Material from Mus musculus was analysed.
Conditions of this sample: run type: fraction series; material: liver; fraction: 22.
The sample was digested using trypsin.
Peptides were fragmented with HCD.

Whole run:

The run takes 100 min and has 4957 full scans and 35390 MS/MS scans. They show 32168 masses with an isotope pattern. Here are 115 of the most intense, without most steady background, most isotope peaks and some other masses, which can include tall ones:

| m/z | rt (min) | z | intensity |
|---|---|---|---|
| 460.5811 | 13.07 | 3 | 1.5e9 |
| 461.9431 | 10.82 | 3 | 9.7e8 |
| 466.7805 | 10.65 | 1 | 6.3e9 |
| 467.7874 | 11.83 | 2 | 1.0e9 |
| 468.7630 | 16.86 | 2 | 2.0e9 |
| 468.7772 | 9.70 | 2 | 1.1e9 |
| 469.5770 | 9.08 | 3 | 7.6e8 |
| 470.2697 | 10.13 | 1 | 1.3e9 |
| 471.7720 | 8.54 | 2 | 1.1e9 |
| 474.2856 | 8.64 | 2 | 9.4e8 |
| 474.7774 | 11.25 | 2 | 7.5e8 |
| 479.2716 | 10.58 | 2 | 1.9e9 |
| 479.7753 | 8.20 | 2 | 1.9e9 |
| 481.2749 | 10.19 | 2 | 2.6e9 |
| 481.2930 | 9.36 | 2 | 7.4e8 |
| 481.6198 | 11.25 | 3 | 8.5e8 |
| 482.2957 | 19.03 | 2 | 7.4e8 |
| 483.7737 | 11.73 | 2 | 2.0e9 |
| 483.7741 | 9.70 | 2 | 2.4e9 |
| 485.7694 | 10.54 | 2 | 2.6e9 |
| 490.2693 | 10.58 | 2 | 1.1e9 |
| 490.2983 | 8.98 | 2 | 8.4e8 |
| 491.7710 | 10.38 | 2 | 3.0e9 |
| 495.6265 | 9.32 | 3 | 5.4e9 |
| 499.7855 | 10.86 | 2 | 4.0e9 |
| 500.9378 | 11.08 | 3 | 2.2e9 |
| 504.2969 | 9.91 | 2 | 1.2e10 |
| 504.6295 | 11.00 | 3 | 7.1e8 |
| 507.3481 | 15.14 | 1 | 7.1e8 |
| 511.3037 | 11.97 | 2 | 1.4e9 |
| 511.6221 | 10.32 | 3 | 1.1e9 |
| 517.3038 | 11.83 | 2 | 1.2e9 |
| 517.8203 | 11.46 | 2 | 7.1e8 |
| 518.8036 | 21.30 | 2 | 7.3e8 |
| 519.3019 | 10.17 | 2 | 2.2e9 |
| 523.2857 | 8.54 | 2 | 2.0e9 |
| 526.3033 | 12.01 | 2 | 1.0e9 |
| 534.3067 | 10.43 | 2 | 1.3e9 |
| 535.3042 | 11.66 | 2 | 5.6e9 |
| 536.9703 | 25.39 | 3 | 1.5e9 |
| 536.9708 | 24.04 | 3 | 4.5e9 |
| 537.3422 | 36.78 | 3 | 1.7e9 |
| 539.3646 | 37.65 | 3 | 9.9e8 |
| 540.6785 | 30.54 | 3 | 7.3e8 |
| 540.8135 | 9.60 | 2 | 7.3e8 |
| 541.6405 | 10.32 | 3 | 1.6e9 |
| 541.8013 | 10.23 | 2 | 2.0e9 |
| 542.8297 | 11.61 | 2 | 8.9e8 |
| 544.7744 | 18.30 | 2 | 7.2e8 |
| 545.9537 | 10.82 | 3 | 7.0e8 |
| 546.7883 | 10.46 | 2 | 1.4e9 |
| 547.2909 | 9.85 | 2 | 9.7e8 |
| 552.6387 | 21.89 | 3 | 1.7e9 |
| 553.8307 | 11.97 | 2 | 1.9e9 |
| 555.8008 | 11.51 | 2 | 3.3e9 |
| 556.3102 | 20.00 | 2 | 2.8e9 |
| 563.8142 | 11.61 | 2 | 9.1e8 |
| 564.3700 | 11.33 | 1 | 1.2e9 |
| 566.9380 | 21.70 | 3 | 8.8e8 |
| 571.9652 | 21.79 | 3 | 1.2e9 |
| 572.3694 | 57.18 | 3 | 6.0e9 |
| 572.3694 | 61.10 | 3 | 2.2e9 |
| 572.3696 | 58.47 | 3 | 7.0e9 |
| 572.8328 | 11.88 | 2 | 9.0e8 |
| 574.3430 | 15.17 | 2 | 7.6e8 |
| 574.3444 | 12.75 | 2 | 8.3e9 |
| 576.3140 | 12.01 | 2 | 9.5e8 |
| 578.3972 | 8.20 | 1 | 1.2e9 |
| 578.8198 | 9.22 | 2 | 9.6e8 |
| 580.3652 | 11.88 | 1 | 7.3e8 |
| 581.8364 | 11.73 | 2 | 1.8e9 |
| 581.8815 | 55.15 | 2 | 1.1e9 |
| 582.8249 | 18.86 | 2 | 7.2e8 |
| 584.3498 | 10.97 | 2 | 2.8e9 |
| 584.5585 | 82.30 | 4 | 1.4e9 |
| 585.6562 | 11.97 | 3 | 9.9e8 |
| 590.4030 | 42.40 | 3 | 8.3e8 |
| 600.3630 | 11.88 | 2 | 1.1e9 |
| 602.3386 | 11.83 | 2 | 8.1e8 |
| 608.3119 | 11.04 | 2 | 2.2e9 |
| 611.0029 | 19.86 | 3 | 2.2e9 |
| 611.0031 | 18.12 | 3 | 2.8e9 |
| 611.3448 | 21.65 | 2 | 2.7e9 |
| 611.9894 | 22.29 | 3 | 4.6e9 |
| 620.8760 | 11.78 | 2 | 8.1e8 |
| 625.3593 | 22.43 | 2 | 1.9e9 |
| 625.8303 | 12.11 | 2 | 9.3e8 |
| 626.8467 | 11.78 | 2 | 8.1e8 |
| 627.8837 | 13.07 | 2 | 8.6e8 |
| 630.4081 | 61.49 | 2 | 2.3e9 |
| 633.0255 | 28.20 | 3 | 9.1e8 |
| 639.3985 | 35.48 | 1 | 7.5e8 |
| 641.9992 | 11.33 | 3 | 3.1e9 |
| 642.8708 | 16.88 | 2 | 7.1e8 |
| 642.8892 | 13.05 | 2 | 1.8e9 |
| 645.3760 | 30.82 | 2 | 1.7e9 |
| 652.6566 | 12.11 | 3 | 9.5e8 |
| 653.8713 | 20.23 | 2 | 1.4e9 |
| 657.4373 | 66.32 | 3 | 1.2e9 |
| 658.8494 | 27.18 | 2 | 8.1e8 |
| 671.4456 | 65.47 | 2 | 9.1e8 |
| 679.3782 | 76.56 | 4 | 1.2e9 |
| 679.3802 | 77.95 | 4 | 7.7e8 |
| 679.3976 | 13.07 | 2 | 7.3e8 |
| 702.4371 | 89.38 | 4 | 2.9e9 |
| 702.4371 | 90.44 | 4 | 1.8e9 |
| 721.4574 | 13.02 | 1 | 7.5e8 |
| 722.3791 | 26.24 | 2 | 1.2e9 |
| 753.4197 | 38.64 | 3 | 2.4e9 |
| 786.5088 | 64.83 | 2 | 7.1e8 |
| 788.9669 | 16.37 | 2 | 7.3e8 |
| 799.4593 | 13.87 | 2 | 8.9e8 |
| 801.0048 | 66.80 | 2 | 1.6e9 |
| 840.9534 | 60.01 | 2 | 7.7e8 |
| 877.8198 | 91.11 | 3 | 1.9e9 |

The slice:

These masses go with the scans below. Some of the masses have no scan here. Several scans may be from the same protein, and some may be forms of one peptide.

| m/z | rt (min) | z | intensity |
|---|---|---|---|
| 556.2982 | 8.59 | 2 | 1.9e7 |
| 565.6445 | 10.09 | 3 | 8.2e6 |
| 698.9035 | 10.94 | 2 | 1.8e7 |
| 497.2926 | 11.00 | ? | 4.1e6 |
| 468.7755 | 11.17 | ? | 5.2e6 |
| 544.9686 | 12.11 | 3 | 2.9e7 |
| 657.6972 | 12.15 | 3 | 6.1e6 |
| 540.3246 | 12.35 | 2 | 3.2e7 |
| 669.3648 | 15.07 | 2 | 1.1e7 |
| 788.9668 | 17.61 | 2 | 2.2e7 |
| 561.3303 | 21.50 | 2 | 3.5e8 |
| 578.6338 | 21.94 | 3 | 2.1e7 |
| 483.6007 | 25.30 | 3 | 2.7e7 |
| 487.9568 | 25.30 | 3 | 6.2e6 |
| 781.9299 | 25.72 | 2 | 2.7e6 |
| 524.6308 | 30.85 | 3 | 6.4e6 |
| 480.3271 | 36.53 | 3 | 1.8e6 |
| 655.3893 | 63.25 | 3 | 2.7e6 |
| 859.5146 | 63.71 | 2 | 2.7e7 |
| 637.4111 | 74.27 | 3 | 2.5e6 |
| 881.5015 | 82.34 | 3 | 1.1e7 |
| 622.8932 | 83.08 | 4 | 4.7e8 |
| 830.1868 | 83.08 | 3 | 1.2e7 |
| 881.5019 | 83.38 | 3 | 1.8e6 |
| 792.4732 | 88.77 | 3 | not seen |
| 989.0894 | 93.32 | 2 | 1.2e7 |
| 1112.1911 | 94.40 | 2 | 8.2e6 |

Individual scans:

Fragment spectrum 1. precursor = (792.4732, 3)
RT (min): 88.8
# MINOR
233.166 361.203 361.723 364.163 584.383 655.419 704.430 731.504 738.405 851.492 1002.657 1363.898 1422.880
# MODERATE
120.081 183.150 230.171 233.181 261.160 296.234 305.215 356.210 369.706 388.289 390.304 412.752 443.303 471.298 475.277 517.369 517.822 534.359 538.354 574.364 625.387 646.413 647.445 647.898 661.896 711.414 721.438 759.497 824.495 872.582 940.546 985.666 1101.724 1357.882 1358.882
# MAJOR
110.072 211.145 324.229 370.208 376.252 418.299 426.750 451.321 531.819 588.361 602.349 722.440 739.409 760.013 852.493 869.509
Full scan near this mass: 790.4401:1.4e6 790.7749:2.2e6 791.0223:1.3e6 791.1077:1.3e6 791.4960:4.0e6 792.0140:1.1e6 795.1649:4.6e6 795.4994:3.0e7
What each peak is:
imm(H) 110.072
imm(F) 120.081
int IP-CO 183.150
int IP 211.145
int LF-CO 233.166
int LF 261.160
cleaved tag 305.215
int IPL 324.229
b4-H2O(2+) 361.203
y4(2+) 361.723
int PEH 364.163
b4(2+) 370.208
b1 376.252
b5(2+) 426.750
y1 451.321
int PLLF 471.298
b6(2+) 475.277
b7(2+) 531.819
y2 538.354
int PLLFI 584.383
b8(2+) 588.361
b3 602.349
y3 625.387
int PLLFIA 655.419
b9(2+) 661.896
y4-H2O 704.430
a4 711.414
y4 722.440
b4 739.409
a5 824.495
y5-H2O 851.492
b5 852.493
y5 869.509
y6 940.546
Likeliest peptide: [TMTpro]-APEHIPLLFIAFPSSK[TMTpro]
ID confidence: 99%
Next best: -
Probable second peptide in the scan: [TMTpro]-IVEILLM[Oxidation]K[TMTpro]/2 at m/z 792.01, with b2 517.369, b3 646.413, b4 759.497, b5 872.582, b6 985.666

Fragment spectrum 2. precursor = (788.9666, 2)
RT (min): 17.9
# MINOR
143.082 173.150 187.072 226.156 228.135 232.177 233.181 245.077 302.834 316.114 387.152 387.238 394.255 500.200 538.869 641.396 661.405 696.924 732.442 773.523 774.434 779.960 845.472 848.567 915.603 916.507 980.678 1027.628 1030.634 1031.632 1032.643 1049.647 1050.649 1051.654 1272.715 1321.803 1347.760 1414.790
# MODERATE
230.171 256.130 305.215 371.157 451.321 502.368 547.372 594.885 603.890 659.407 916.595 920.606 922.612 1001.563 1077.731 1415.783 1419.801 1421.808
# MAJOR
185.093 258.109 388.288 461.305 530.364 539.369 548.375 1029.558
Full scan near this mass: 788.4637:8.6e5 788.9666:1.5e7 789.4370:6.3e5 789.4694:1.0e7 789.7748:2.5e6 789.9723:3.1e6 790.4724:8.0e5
What each peak is:
int AA 143.082
b2 185.093
int AD 187.072
a3 228.135
int DE 245.077
b3 256.130
int AAD 258.109
cleaved tag 305.215
int ADE 316.114
b4 371.157
int AADE 387.152
y1 451.321
b5 500.200
y2-H2O 530.364
y4(2+) 539.369
y2 548.375
y5-H2O(2+) 594.885
y5(2+) 603.890
int EPK[TMTpro]-H2O 641.396
int EPK[TMTpro] 659.407
y6(2+) 661.405
y7(2+) 696.924
y8(2+) 732.442
int DEPK[TMTpro] 774.434
precursor-H2O(2+) 779.960
y3 980.678
a7 1001.563
b7 1029.558
y4 1077.731
y6 1321.803
Likeliest peptide: [Acetyl]-AAADEPK[TMTpro]PK[TMTpro]
ID confidence: 99%
Next best: -

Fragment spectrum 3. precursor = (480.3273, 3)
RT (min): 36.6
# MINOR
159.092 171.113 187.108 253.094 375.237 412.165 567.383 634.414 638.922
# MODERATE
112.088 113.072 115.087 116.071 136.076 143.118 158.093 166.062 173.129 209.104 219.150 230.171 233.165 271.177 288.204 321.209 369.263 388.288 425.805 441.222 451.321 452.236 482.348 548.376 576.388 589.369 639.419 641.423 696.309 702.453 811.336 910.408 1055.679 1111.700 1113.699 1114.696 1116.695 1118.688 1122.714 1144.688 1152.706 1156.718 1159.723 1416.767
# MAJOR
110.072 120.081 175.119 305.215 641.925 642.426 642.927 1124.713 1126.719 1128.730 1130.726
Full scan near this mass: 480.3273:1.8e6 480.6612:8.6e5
What each peak is:
imm(R-NH3) 112.088
y1-NH3 158.093
y1 175.119
cleaved tag 305.215
b1(2+) 369.263
y3 375.237
b2(2+) 425.805
b3(2+) 482.348
y5 589.369
y6 702.453
Likeliest peptide: [TMTpro]-K[TMTpro]LITTVR
ID confidence: 90%
Next best: -

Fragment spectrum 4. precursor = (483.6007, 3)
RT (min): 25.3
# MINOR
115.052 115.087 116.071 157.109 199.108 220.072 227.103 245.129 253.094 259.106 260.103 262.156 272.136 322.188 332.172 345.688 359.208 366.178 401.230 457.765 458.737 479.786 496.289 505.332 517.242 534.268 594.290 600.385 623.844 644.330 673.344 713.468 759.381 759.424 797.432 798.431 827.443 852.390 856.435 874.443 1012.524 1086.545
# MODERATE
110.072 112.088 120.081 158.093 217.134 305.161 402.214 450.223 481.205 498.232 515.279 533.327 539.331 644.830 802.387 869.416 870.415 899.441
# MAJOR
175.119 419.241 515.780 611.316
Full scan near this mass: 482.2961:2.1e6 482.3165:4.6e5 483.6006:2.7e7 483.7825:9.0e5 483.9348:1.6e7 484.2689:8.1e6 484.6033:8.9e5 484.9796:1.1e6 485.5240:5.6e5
What each peak is:
imm(R-NH3) 112.088
imm(F) 120.081
y1-H2O 157.109
y1-NH3 158.093
y1 175.119
int PE-CO 199.108
int PF-CO 217.134
int PE 227.103
int PF 245.129
int RD 272.136
y2-NH3 305.161
y2 322.188
y5(2+) 345.688
y3-H2O 401.230
y3-NH3 402.214
y3 419.241
y7-NH3(2+) 450.223
y7(2+) 458.737
int LPER 496.289
int PERD 498.232
a2 505.332
y8(2+) 515.279
b6(2+) 515.780
y4-NH3 517.242
b2 533.327
y4 534.268
y5-NH3 673.344
b4 759.424
y6-NH3 802.387
y7-NH3 899.441
Likeliest peptide: [TMTpro]-DLPERDPFR
ID confidence: 99%
Next best: -

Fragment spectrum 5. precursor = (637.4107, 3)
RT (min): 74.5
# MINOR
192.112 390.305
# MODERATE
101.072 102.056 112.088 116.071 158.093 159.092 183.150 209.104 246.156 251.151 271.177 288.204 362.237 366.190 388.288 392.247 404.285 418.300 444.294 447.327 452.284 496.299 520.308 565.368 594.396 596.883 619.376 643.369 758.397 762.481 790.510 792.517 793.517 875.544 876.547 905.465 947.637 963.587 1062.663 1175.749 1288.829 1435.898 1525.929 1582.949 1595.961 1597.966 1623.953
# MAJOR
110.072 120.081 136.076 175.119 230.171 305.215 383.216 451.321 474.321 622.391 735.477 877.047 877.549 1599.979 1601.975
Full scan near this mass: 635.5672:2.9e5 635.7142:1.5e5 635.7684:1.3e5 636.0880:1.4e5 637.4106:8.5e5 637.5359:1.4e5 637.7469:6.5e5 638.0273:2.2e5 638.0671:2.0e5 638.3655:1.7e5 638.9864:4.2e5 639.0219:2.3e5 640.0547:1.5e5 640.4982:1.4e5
What each peak is:
imm(R-NH3) 112.088
imm(F) 120.081
y1-NH3 158.093
y1 175.119
y2-NH3 271.177
y2 288.204
cleaved tag 305.215
b1 362.237
y4 444.294
a2 447.327
y6(2+) 474.321
a3 594.396
int DAK[TMTpro] 619.376
b3 622.391
b4 735.477
b9(2+) 762.481
y6 947.637
b6 963.587
y7 1062.663
y8 1175.749
y9 1288.829
y10 1435.898
Likeliest peptide: [TMTpro]-GLFIIDAK[TMTpro]GVLR
ID confidence: 99%
Next best: -

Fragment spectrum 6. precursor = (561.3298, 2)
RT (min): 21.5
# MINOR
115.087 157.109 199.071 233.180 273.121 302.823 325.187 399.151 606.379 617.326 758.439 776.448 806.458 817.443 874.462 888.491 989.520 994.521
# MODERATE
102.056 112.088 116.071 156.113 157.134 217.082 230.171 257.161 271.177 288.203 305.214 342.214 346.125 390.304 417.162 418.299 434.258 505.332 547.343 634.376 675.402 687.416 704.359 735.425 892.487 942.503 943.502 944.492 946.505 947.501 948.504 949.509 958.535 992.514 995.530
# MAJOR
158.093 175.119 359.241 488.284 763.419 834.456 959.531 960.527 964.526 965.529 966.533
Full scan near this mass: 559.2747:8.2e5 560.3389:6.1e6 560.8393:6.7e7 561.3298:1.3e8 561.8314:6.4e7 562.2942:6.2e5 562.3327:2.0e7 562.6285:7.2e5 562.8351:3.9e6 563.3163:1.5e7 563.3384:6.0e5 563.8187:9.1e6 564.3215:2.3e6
What each peak is:
imm(E) 102.056
imm(R-NH3) 112.088
y1-H2O 157.109
y1-NH3 158.093
y1 175.119
y2-NH3 271.177
y2 288.203
cleaved tag 305.214
y3-NH3 342.214
int SEE 346.125
y3 359.241
a1 390.304
int SEEA 417.162
b1 418.299
y4 488.284
b2 505.332
a3 606.379
y5 617.326
b3 634.376
y6 704.359
a4 735.425
b4 763.419
a5 806.458
b5 834.456
Likeliest peptide: [TMTpro]-ISEEALR
ID confidence: 50%
Next best: [TMTpro]-LSEEAIR, 50%
The sequence fits with Ile and with Leu.

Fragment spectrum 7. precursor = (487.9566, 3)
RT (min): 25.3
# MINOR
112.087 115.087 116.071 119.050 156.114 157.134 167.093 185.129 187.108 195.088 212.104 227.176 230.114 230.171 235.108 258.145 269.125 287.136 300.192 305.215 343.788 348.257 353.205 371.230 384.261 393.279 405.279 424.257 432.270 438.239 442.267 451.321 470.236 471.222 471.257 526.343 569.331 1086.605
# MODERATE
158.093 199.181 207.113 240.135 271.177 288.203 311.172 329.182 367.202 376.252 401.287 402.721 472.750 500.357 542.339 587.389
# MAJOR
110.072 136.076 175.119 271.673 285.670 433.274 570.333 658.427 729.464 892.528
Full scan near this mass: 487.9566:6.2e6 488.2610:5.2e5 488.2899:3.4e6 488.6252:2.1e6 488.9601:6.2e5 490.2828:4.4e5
What each peak is:
imm(H) 110.072
imm(R-NH3) 112.087
imm(Y) 136.076
y1-NH3 158.093
int GH-CO 167.093
y1 175.119
int SV 187.108
int GH 195.088
int II-CO 199.181
int YA-CO 207.113
int AAS-H2O 212.104
int II 227.176
int AAS 230.114
int YA 235.108
int ASV-H2O 240.135
int ASV 258.145
y2-NH3 271.177
b3(2+) 285.670
y2 288.203
int SVI 300.192
cleaved tag 305.215
int AASV 329.182
a1 348.257
b4(2+) 367.202
int ASVI 371.230
b1 376.252
y3-NH3 384.261
y3 401.287
b5(2+) 402.721
a2 405.279
b2 433.274
b6(2+) 438.239
b7-H2O(2+) 472.750
y4 500.357
a3 542.339
b3 570.333
y5 587.389
y6 658.427
y7 729.464
y8 892.528
y10 1086.605
Likeliest peptide: [TMTpro]-AGHYAASVIIR
ID confidence: 99%
Next best: -

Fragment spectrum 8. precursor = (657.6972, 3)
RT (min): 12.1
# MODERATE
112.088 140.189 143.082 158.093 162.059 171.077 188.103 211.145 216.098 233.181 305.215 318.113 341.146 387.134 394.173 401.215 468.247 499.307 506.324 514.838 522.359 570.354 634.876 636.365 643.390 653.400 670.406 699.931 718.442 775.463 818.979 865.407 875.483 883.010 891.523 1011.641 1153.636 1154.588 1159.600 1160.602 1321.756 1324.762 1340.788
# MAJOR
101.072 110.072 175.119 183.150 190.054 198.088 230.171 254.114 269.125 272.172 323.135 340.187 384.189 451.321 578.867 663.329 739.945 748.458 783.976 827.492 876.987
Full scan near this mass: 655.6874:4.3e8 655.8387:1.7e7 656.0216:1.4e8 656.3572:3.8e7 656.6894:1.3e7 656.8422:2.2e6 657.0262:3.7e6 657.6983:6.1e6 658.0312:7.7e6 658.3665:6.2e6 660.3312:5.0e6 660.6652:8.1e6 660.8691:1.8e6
What each peak is:
imm(Q) 101.072
imm(R-NH3) 112.088
y1-NH3 158.093
a1 162.059
y1 175.119
int PL-CO 183.150
int QS-CO 188.103
b1 190.054
int QS-H2O 198.088
int PL 211.145
int QS 216.098
b2-CH4SO 254.114
y2 272.172
cleaved tag 305.215
b2 318.113
int PLE 340.187
b3-CH4SO 341.146
int QSAP 384.189
b3-H2O 387.134
int PLEQ 468.247
y6-NH3(2+) 506.324
y6(2+) 514.838
y7-NH3(2+) 570.354
y7(2+) 578.867
y8-NH3(2+) 634.876
precursor-CH4SO(3+) 636.365
y8(2+) 643.390
y9(2+) 699.931
y10-NH3(2+) 739.945
y10(2+) 748.458
y11-NH3(2+) 775.463
y11(2+) 783.976
y12-NH3(2+) 818.979
y12(2+) 827.492
y13-NH3(2+) 883.010
y13(2+) 891.523
y6-NH3 1011.641
Likeliest peptide: [Acetyl]-M[Oxidation]QSAPLEQPAK[TMTpro]RPR
ID confidence: 99%
Next best: -

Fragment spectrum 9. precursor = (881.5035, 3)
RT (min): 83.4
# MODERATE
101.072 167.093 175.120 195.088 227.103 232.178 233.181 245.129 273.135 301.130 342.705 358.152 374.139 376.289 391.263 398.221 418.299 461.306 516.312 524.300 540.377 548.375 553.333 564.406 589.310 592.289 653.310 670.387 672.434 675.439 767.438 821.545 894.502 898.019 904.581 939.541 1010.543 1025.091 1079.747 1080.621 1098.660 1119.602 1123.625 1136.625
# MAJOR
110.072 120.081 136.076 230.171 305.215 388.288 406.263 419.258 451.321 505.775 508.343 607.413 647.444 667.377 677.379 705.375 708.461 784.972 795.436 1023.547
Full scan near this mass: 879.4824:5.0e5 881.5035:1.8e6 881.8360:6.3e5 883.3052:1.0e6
What each peak is:
imm(H) 110.072
imm(F) 120.081
cleaved tag 305.215
a1 391.263
b1 419.258
y1 451.321
y2 508.343
b2 516.312
int PPGPWG 592.289
y3 607.413
b4 670.387
y16(3+) 677.379
y4 708.461
b5 767.438
y5 821.545
y6-CH4SO 904.581
b7 1010.543
y8-CH4SO 1098.660
b8 1123.625
Likeliest peptide: [TMTpro]-NPPGPWGLPFIGHM[Oxidation]LTVGK[TMTpro]
ID confidence: 99%
Next best: -

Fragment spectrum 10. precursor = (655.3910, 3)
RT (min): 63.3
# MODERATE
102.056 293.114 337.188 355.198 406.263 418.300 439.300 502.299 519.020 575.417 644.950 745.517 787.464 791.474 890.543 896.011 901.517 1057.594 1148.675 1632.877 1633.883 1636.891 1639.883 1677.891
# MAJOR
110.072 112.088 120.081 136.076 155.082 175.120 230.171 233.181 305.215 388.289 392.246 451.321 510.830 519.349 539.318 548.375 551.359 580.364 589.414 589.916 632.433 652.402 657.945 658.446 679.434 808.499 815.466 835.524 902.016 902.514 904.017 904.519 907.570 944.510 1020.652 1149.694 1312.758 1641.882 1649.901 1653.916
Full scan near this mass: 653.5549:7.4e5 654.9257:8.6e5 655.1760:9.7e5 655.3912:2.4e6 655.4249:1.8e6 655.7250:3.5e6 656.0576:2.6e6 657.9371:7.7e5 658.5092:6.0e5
What each peak is:
imm(E) 102.056
imm(R-NH3) 112.088
imm(F) 120.081
imm(Y) 136.076
y1 175.120
cleaved tag 305.215
b1 392.246
y6(2+) 510.830
b2 539.318
y2-H2O 589.414
b3 652.402
y4-NH3 791.474
y4 808.499
b4 815.466
y5-NH3 890.543
y5 907.570
b5 944.510
y6 1020.652
b6 1057.594
y7 1149.694
y8 1312.758
Likeliest peptide: [TMTpro]-SFLYEIVSNK[TMTpro]R
ID confidence: 99%
Next best: -

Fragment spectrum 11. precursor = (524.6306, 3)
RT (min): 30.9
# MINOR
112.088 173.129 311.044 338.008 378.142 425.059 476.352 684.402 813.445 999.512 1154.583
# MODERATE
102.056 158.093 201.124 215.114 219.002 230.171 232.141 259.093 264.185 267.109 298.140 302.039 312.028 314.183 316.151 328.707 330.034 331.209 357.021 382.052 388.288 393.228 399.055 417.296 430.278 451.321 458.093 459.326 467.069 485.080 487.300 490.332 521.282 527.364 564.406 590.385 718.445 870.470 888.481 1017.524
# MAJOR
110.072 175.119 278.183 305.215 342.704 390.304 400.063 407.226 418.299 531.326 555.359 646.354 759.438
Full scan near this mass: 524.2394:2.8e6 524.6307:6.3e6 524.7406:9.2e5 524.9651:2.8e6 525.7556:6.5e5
What each peak is:
imm(E) 102.056
imm(H) 110.072
imm(R-NH3) 112.088
y1-NH3 158.093
int TV-CO 173.129
y1 175.119
int TV 201.124
y2-NH3 215.114
y2 232.141
int EE 259.093
int HE 267.109
b2(2+) 278.183
int DTV-H2O 298.140
cleaved tag 305.215
y3-NH3 314.183
int DTV 316.151
y3 331.209
b3(2+) 342.704
a1 390.304
b4(2+) 407.226
b1 418.299
y4 430.278
b6(2+) 521.282
a2 527.364
y5 531.326
b2 555.359
y6 646.354
b3 684.402
y7 759.438
b4 813.445
y8-H2O 870.470
y8 888.481
y9-H2O 999.512
y9 1017.524
y10 1154.583
Likeliest peptide: [TMTpro]-IHEELDTVVGR
ID confidence: 99%
Next best: -

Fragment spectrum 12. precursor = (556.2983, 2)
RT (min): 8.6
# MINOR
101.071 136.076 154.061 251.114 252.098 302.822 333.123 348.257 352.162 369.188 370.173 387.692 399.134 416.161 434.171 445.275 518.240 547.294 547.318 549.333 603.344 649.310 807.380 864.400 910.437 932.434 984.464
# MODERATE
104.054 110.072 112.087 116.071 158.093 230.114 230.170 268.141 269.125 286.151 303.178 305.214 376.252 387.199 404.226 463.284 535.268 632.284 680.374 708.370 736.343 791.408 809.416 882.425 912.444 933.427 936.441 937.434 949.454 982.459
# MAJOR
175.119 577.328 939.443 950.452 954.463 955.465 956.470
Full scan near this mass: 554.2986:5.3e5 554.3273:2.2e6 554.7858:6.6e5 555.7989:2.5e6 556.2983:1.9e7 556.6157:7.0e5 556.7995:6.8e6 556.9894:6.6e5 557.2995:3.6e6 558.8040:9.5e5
What each peak is:
imm(Q) 101.071
imm(M) 104.054
imm(R-NH3) 112.087
y1-NH3 158.093
y1 175.119
y4(2+) 268.141
y2-NH3 286.151
y2 303.178
cleaved tag 305.214
int SNM 333.123
a1 348.257
b1 376.252
y3-NH3 387.199
y3 404.226
int SNMT 434.171
b2-H2O 445.275
b2 463.284
y4-NH3 518.240
y4 535.268
precursor-H2O(2+) 547.294
a3 549.333
b3 577.328
y5-NH3 632.284
y5 649.310
a4 680.374
b4 708.370
y6 736.343
b5-H2O 791.408
b5 809.416
Likeliest peptide: [TMTpro]-ASNMTQR
ID confidence: 99%
Next best: -

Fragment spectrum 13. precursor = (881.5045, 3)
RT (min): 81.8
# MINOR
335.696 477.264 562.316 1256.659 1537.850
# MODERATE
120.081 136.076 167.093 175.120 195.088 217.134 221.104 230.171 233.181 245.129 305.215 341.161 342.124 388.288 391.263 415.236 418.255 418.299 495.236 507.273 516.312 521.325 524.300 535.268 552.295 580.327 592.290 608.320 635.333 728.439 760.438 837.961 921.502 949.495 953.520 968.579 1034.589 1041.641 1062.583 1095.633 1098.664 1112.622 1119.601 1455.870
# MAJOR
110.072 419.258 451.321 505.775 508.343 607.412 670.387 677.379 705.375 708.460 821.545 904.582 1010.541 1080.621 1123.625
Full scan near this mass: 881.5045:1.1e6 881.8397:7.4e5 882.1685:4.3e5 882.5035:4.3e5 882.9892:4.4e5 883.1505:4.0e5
Same precursor as scan 9, but 2 min earlier. Shared peaks include scan 9's b7, b8, y1, y2, y3, y4, y5 and y16(3+).
What each peak is:
imm(H) 110.072
imm(F) 120.081
int GH-CO 167.093
int GH 195.088
int PF-CO 217.134
int PF 245.129
cleaved tag 305.215
int GPW 341.161
int GHM[Oxidation] 342.124
a1 391.263
int GLPF 415.236
b1 419.258
y1 451.321
int PGPWG 495.236
y2 508.343
b2 516.312
int PPGPW 535.268
int PFIGH 552.295
int PPGPWG 592.290
y3 607.412
int PGPWGL 608.320
b4 670.387
y16(3+) 677.379
y4 708.460
y11-CH4SO(2+) 728.439
y11(2+) 760.438
y5 821.545
b13(2+) 837.961
y6-CH4SO 904.582
b6 953.520
y6 968.579
b7 1010.541
y7-CH4SO 1041.641
y18-CH4SO(2+) 1080.621
a8 1095.633
y8-CH4SO 1098.664
y18(2+) 1112.622
b8 1123.625
y11-CH4SO 1455.870
b12 1537.850
Likeliest peptide: [TMTpro]-NPPGPWGLPFIGHM[Oxidation]LTVGK[TMTpro]
ID confidence: 99%
Next best: -

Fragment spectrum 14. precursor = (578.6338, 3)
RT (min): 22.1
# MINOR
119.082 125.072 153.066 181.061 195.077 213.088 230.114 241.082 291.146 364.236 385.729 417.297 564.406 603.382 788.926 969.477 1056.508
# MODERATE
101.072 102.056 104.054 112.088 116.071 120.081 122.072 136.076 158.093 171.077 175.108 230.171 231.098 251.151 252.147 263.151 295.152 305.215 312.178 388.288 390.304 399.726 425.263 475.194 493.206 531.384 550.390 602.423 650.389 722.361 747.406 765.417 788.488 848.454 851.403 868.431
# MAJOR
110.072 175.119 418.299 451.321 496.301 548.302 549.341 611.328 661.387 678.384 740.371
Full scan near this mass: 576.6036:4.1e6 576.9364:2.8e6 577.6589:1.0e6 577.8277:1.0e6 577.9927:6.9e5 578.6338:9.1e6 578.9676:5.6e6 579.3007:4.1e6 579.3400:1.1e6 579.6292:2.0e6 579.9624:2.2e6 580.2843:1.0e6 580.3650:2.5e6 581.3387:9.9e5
What each peak is:
imm(Q) 101.072
imm(E) 102.056
imm(M) 104.054
imm(H) 110.072
imm(R-NH3) 112.088
y1-NH3 158.093
y1 175.119
int TQ 230.114
int LH 251.151
y2-NH3 295.152
cleaved tag 305.215
y2 312.178
a1 390.304
b1 418.299
y3 425.263
y4 496.301
b2 549.341
y5 611.328
a3 650.389
b3 678.384
y6-H2O 722.361
y6 740.371
b4-H2O 747.406
b4 765.417
b5-H2O 848.454
y7-NH3 851.403
y7 868.431
y8 969.477
y9 1056.508
Likeliest peptide: [TMTpro]-IMESTQEDALHR
ID confidence: 99%
Next best: -

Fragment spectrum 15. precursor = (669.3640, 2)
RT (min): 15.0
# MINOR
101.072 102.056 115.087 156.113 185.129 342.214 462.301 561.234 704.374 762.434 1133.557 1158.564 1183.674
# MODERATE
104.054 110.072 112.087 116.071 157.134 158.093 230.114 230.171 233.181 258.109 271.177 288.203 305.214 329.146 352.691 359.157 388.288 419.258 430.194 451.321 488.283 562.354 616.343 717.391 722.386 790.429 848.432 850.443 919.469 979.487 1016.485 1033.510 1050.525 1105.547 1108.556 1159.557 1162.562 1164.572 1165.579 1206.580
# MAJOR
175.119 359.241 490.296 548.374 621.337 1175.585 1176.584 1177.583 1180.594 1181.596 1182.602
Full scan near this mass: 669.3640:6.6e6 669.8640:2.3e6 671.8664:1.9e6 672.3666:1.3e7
What each peak is:
imm(Q) 101.072
imm(E) 102.056
imm(M) 104.054
imm(R-NH3) 112.087
y1-NH3 158.093
y1 175.119
y2-NH3 271.177
y2 288.203
cleaved tag 305.214
int QEA 329.146
y3-NH3 342.214
int TQE 359.157
y3 359.241
b1 419.258
int TQEA 430.194
a2 462.301
y4 488.283
b2 490.296
y5 616.343
b3 621.337
b4-H2O 704.374
y6 717.391
b4 722.386
y7 848.432
b5 850.443
y8 919.469
b6 979.487
b7 1050.525
Likeliest peptide: [TMTpro]-NAMTQEAIR
ID confidence: 99%
Next best: -

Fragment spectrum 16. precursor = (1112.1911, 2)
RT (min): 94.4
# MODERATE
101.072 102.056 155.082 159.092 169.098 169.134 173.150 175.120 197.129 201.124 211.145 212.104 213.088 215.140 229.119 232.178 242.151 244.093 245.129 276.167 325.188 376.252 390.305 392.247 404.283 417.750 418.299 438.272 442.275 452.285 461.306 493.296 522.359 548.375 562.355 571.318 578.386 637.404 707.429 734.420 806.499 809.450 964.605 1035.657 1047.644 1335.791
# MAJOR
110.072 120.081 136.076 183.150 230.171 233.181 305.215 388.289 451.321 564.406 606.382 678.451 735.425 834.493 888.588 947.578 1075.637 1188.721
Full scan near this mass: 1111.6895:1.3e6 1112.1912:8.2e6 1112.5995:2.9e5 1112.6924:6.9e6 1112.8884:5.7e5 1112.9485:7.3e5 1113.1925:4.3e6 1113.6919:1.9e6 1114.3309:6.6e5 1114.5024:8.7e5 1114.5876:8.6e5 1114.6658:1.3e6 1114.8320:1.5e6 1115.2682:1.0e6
What each peak is:
imm(Q) 101.072
imm(E) 102.056
imm(F) 120.081
int PI-CO 183.150
int TL-H2O 197.129
int EV-CO 201.124
int PI 211.145
int TL 215.140
int EV 229.119
int LQ 242.151
int FP 245.129
cleaved tag 305.215
int PIN 325.188
b1 392.247
int PINI 438.272
y1 451.321
b2 493.296
y2 564.406
a3 578.386
b3 606.382
y3 678.451
a4 707.429
b4 735.425
a5 806.499
b5 834.493
y5 888.588
b6 947.578
y6 1035.657
a7 1047.644
b7 1075.637
b8 1188.721
b9 1335.791
Likeliest peptide: [TMTpro]-STLEVLQLFPINIK[TMTpro]
ID confidence: 99%
Next best: -

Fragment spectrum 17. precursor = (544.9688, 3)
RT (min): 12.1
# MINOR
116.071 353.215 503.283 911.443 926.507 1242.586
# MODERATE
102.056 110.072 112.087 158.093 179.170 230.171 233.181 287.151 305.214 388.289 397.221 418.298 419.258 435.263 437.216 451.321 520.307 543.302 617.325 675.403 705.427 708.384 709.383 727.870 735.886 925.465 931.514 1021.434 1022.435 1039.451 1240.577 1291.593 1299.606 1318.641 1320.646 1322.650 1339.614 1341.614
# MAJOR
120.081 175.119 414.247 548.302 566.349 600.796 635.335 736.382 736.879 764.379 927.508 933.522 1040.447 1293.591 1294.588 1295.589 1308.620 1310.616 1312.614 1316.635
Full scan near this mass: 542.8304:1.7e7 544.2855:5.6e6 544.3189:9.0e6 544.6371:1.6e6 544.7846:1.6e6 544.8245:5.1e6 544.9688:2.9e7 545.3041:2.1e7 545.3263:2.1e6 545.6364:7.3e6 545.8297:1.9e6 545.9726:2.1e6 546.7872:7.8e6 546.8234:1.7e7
What each peak is:
imm(E) 102.056
imm(R-NH3) 112.087
imm(F) 120.081
cleaved tag 305.214
y3-NH3(2+) 353.215
b1 419.258
y4(2+) 435.263
y1 451.321
a2 520.307
y6(2+) 543.302
b2 548.302
y2 566.349
b3-H2O 617.325
b3 635.335
y3-NH3 705.427
a4 736.382
b4 764.379
b5 911.443
Likeliest peptide: [TMTpro]-NESEFRDK[TMTpro]
ID confidence: 99%
Next best: -

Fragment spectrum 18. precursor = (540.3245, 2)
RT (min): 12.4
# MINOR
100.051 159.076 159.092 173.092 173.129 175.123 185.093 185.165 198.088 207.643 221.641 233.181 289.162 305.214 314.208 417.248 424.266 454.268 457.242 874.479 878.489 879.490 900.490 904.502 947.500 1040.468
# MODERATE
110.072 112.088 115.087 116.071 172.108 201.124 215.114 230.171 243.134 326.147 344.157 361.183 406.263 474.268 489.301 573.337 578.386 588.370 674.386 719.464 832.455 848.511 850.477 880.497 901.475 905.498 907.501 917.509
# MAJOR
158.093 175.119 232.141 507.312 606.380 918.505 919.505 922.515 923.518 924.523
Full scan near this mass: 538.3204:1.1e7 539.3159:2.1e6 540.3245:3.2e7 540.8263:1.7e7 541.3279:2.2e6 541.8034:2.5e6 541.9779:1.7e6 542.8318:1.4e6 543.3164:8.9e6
What each peak is:
imm(R-NH3) 112.088
y1-NH3 158.093
int TV-CO 173.129
y1 175.119
int TV 201.124
y2-NH3 215.114
y2 232.141
int IE 243.134
cleaved tag 305.214
int TVI 314.208
y3-NH3 344.157
y3 361.183
b1 406.263
y4-NH3 457.242
y4 474.268
b2-H2O 489.301
b2 507.312
y5 573.337
a3 578.386
b3-H2O 588.370
b3 606.380
y6 674.386
b4 719.464
b5 848.511
Likeliest peptide: [TMTpro]-TTVIEGR
ID confidence: 99%
Next best: -

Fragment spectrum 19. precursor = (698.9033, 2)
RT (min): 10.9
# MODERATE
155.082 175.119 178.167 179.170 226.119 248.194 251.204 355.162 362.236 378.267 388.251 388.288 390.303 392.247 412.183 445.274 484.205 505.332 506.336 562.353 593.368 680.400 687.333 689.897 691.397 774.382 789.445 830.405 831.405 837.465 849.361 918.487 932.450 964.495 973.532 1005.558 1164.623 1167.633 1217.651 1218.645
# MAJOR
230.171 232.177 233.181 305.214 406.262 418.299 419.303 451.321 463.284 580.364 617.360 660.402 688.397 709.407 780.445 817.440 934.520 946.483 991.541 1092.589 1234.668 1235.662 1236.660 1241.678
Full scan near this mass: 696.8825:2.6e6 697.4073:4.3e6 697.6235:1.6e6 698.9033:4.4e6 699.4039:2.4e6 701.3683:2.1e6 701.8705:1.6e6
What each peak is:
int GP 155.082
int PGA 226.119
cleaved tag 305.214
int PGAE 355.162
a1 378.267
b1 406.262
b2-H2O 445.274
y1 451.321
b2 463.284
int PGAEE 484.205
y2-H2O 562.353
y2 580.364
b4 617.360
a5 660.402
b5 688.397
precursor-H2O(2+) 689.897
y3-H2O 691.397
y3 709.407
y4 780.445
a6 789.445
b6 817.440
y5 837.465
a7 918.487
y6 934.520
b7 946.483
y7-H2O 973.532
y7 991.541
Likeliest peptide: [TMTpro]-TGPGAEEK[TMTpro]
ID confidence: 99%
Next best: -

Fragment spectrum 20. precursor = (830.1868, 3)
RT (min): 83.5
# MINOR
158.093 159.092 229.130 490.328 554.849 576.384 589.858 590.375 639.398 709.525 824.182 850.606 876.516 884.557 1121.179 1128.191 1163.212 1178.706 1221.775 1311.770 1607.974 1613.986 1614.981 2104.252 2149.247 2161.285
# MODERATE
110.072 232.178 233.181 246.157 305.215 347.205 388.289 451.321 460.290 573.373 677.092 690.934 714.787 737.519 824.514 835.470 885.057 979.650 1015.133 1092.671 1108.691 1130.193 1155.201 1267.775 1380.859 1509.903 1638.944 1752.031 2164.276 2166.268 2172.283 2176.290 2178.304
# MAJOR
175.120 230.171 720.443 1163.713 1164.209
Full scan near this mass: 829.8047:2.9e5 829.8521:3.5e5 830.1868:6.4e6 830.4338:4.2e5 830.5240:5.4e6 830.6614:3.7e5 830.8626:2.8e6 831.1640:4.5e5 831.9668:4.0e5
What each peak is:
y1-NH3 158.093
y1 175.120
y2-NH3 229.130
y2 246.157
cleaved tag 305.215
y3 347.205
y4 460.290
b3(2+) 490.328
b4(2+) 554.849
y5 573.373
y9(2+) 690.934
a1 709.525
y6 720.443
b1 737.519
precursor-H2O(3+) 824.182
precursor-NH3(3+) 824.514
y7 835.470
b2 850.606
y12(2+) 876.516
b7(2+) 885.057
b3 979.650
b9(2+) 1015.133
b4 1108.691
b5 1221.775
y8 1267.775
y9 1380.859
y10 1509.903
y11 1638.944
y12 1752.031
Likeliest peptide: [TMTpro]-K[TMTpro]IEEIK[TMTpro]DFLLTAR
ID confidence: 99%
Next best: -

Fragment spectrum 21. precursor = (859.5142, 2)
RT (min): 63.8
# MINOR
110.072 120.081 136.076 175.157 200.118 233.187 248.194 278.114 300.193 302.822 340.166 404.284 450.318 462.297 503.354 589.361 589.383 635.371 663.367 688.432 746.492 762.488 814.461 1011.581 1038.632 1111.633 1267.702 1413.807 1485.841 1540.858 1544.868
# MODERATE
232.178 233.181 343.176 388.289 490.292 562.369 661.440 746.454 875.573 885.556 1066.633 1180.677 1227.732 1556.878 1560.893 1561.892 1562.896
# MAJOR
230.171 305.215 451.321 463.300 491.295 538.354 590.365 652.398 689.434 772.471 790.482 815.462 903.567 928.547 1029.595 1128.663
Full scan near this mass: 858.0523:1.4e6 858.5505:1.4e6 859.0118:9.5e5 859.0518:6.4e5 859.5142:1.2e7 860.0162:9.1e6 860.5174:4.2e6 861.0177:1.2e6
What each peak is:
imm(Y) 136.076
int YN 278.114
int VVT 300.193
cleaved tag 305.215
y1 451.321
a1 463.300
b1 491.295
y2 538.354
a2 562.369
b2 590.365
y3-NH3 635.371
y3 652.398
a3 661.440
b3 689.434
a4 762.488
b4-H2O 772.471
b4 790.482
y4 815.462
a5 875.573
b5-H2O 885.556
b5 903.567
y5 928.547
y6-H2O 1011.581
y6 1029.595
a6 1038.632
b6 1066.633
y7-NH3 1111.633
y7 1128.663
b7 1180.677
y8 1227.732
b8 1267.702
Likeliest peptide: [TMTpro]-WVVTLYNSK[TMTpro]
ID confidence: 99%
Next best: -

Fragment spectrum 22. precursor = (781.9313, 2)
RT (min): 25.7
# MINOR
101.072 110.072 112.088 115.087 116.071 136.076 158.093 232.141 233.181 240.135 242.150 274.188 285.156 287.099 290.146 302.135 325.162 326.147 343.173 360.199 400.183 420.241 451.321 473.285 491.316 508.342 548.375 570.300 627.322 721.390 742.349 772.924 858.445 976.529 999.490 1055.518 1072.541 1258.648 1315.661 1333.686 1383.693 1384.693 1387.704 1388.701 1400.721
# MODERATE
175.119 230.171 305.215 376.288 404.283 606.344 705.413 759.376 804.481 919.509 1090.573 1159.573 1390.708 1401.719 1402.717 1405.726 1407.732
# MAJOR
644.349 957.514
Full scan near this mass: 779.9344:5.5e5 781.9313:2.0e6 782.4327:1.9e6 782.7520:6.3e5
What each peak is:
imm(Q) 101.072
imm(R-NH3) 112.088
y1-NH3 158.093
y1 175.119
y2 232.141
int IQ 242.150
int GNI 285.156
int DGN 287.099
int SDV 302.135
cleaved tag 305.215
y3-NH3 343.173
y3 360.199
a1 376.288
int DGNI 400.183
b1 404.283
y4 473.285
b2 491.316
y5-NH3 570.300
b3 606.344
y6-NH3 627.322
y6 644.349
b4 705.413
y7-NH3 742.349
y7 759.376
precursor-H2O(2+) 772.924
b5 804.481
y8 858.445
b6 919.509
y9 957.514
b7 976.529
y10-NH3 1055.518
y10 1072.541
b8 1090.573
y11 1159.573
Likeliest peptide: [TMTpro]-VSDVVDGNIQGR
ID confidence: 99%
Next best: -

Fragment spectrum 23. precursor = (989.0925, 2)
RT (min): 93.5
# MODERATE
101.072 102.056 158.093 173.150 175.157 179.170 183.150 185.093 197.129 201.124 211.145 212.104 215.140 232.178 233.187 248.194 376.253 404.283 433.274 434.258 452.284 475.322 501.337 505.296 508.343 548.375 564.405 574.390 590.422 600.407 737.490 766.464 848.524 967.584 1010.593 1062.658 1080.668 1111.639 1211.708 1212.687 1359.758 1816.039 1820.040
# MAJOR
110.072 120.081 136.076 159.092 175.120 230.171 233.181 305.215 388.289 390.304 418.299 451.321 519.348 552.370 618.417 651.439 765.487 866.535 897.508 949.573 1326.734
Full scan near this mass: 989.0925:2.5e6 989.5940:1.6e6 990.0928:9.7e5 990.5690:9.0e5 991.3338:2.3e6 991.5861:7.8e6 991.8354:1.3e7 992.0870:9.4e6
What each peak is:
imm(F) 120.081
int TL-H2O 197.129
int TV 201.124
int TL 215.140
cleaved tag 305.215
a1 390.304
b1 418.299
y1 451.321
b2-H2O 501.337
b2 519.348
y2 552.370
a3 590.422
b3-H2O 600.407
b3 618.417
y3 651.439
a4 737.490
b4 765.487
y4 766.464
b5-H2O 848.524
b5 866.535
y5 897.508
b6-H2O 949.573
b6 967.584
y6 1010.593
b7-H2O 1062.658
b7 1080.668
y7 1111.639
b8 1211.708
y8 1212.687
b9 1326.734
y9 1359.758
Likeliest peptide: [TMTpro]-LTVFTTLMDVTK[TMTpro]
ID confidence: 99%
Next best: -

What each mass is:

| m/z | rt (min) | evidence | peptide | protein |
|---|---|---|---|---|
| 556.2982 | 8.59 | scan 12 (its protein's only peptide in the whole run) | [TMTpro]-ASNMTQR | Lrba (rests on one peptide) |
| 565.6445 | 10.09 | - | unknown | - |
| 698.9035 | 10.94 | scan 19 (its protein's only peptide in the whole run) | [TMTpro]-TGPGAEEK[TMTpro] | Plekha5 (rests on one peptide) |
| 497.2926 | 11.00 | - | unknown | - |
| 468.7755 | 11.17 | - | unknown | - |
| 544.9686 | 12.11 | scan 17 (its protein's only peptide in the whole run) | [TMTpro]-NESEFRDK[TMTpro] | Itga5 (rests on one peptide) |
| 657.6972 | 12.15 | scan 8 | [Acetyl]-M[Oxidation]QSAPLEQPAK[TMTpro]RPR | Samhd1 |
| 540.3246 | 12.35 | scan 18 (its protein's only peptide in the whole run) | [TMTpro]-TTVIEGR | Mrps18a (rests on one peptide) |
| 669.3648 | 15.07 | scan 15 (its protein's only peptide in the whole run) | [TMTpro]-NAMTQEAIR | Tcea3 (rests on one peptide) |
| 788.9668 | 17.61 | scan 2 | [Acetyl]-AAADEPK[TMTpro]PK[TMTpro] | Adk |
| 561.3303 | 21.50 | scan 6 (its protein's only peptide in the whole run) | [TMTpro]-ISEEALR (I or L uncertain) | Crocc (or a close relative) (rests on one peptide) |
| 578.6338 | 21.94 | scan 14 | [TMTpro]-IMESTQEDALHR | Golgb1 |
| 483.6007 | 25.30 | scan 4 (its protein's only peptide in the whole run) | [TMTpro]-DLPERDPFR | Imp3 (rests on one peptide) |
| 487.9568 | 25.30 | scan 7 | [TMTpro]-AGHYAASVIIR | Adk |
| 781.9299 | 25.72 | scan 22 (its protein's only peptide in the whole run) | [TMTpro]-VSDVVDGNIQGR | Gsdmd (rests on one peptide) |
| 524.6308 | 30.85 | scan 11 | [TMTpro]-IHEELDTVVGR | Cyp1a2 |
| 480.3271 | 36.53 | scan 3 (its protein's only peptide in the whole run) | [TMTpro]-K[TMTpro]LITTVR | Tmc2 (rests on one peptide) |
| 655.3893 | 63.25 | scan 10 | [TMTpro]-SFLYEIVSNK[TMTpro]R | Samhd1 |
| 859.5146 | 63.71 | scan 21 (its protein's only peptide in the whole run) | [TMTpro]-WVVTLYNSK[TMTpro] | Dhrs1 (rests on one peptide) |
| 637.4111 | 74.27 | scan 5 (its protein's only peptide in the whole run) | [TMTpro]-GLFIIDAK[TMTpro]GVLR | Prdx2 (rests on one peptide) |
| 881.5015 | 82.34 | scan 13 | [TMTpro]-NPPGPWGLPFIGHM[Oxidation]LTVGK[TMTpro] | Cyp1a2 |
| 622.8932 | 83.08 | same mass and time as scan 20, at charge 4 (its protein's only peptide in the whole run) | [TMTpro]-K[TMTpro]IEEIK[TMTpro]DFLLTAR | Rpl38 (rests on one peptide) |
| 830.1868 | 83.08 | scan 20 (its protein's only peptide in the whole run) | [TMTpro]-K[TMTpro]IEEIK[TMTpro]DFLLTAR | Rpl38 (rests on one peptide) |
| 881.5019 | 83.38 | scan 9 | [TMTpro]-NPPGPWGLPFIGHM[Oxidation]LTVGK[TMTpro] | Cyp1a2 |
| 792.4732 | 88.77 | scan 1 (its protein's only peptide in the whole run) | [TMTpro]-APEHIPLLFIAFPSSK[TMTpro] | Retsat (rests on one peptide) |
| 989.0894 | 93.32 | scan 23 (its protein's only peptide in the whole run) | [TMTpro]-LTVFTTLMDVTK[TMTpro] | Asah1 (rests on one peptide) |
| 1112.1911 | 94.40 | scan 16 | [TMTpro]-STLEVLQLFPINIK[TMTpro] | Ubr4 |

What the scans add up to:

- Scans 2 and 7: 2 peptides of Adenosine kinase (Adk, P55264). These scans cover residues 2-10 and 338-348 of its 361 residues.
- Scans 8 and 10: 2 peptides of Deoxynucleoside triphosphate triphosphohydrolase SAMHD1 (Samhd1, Q60710). These scans cover residues 32-45 and 327-337 of its 658 residues.
- Scans 9, 11 and 13: 2 peptides of Cytochrome P450 1A2 (Cyp1a2, P00186). These scans cover residues 40-58 and 341-351 of its 513 residues.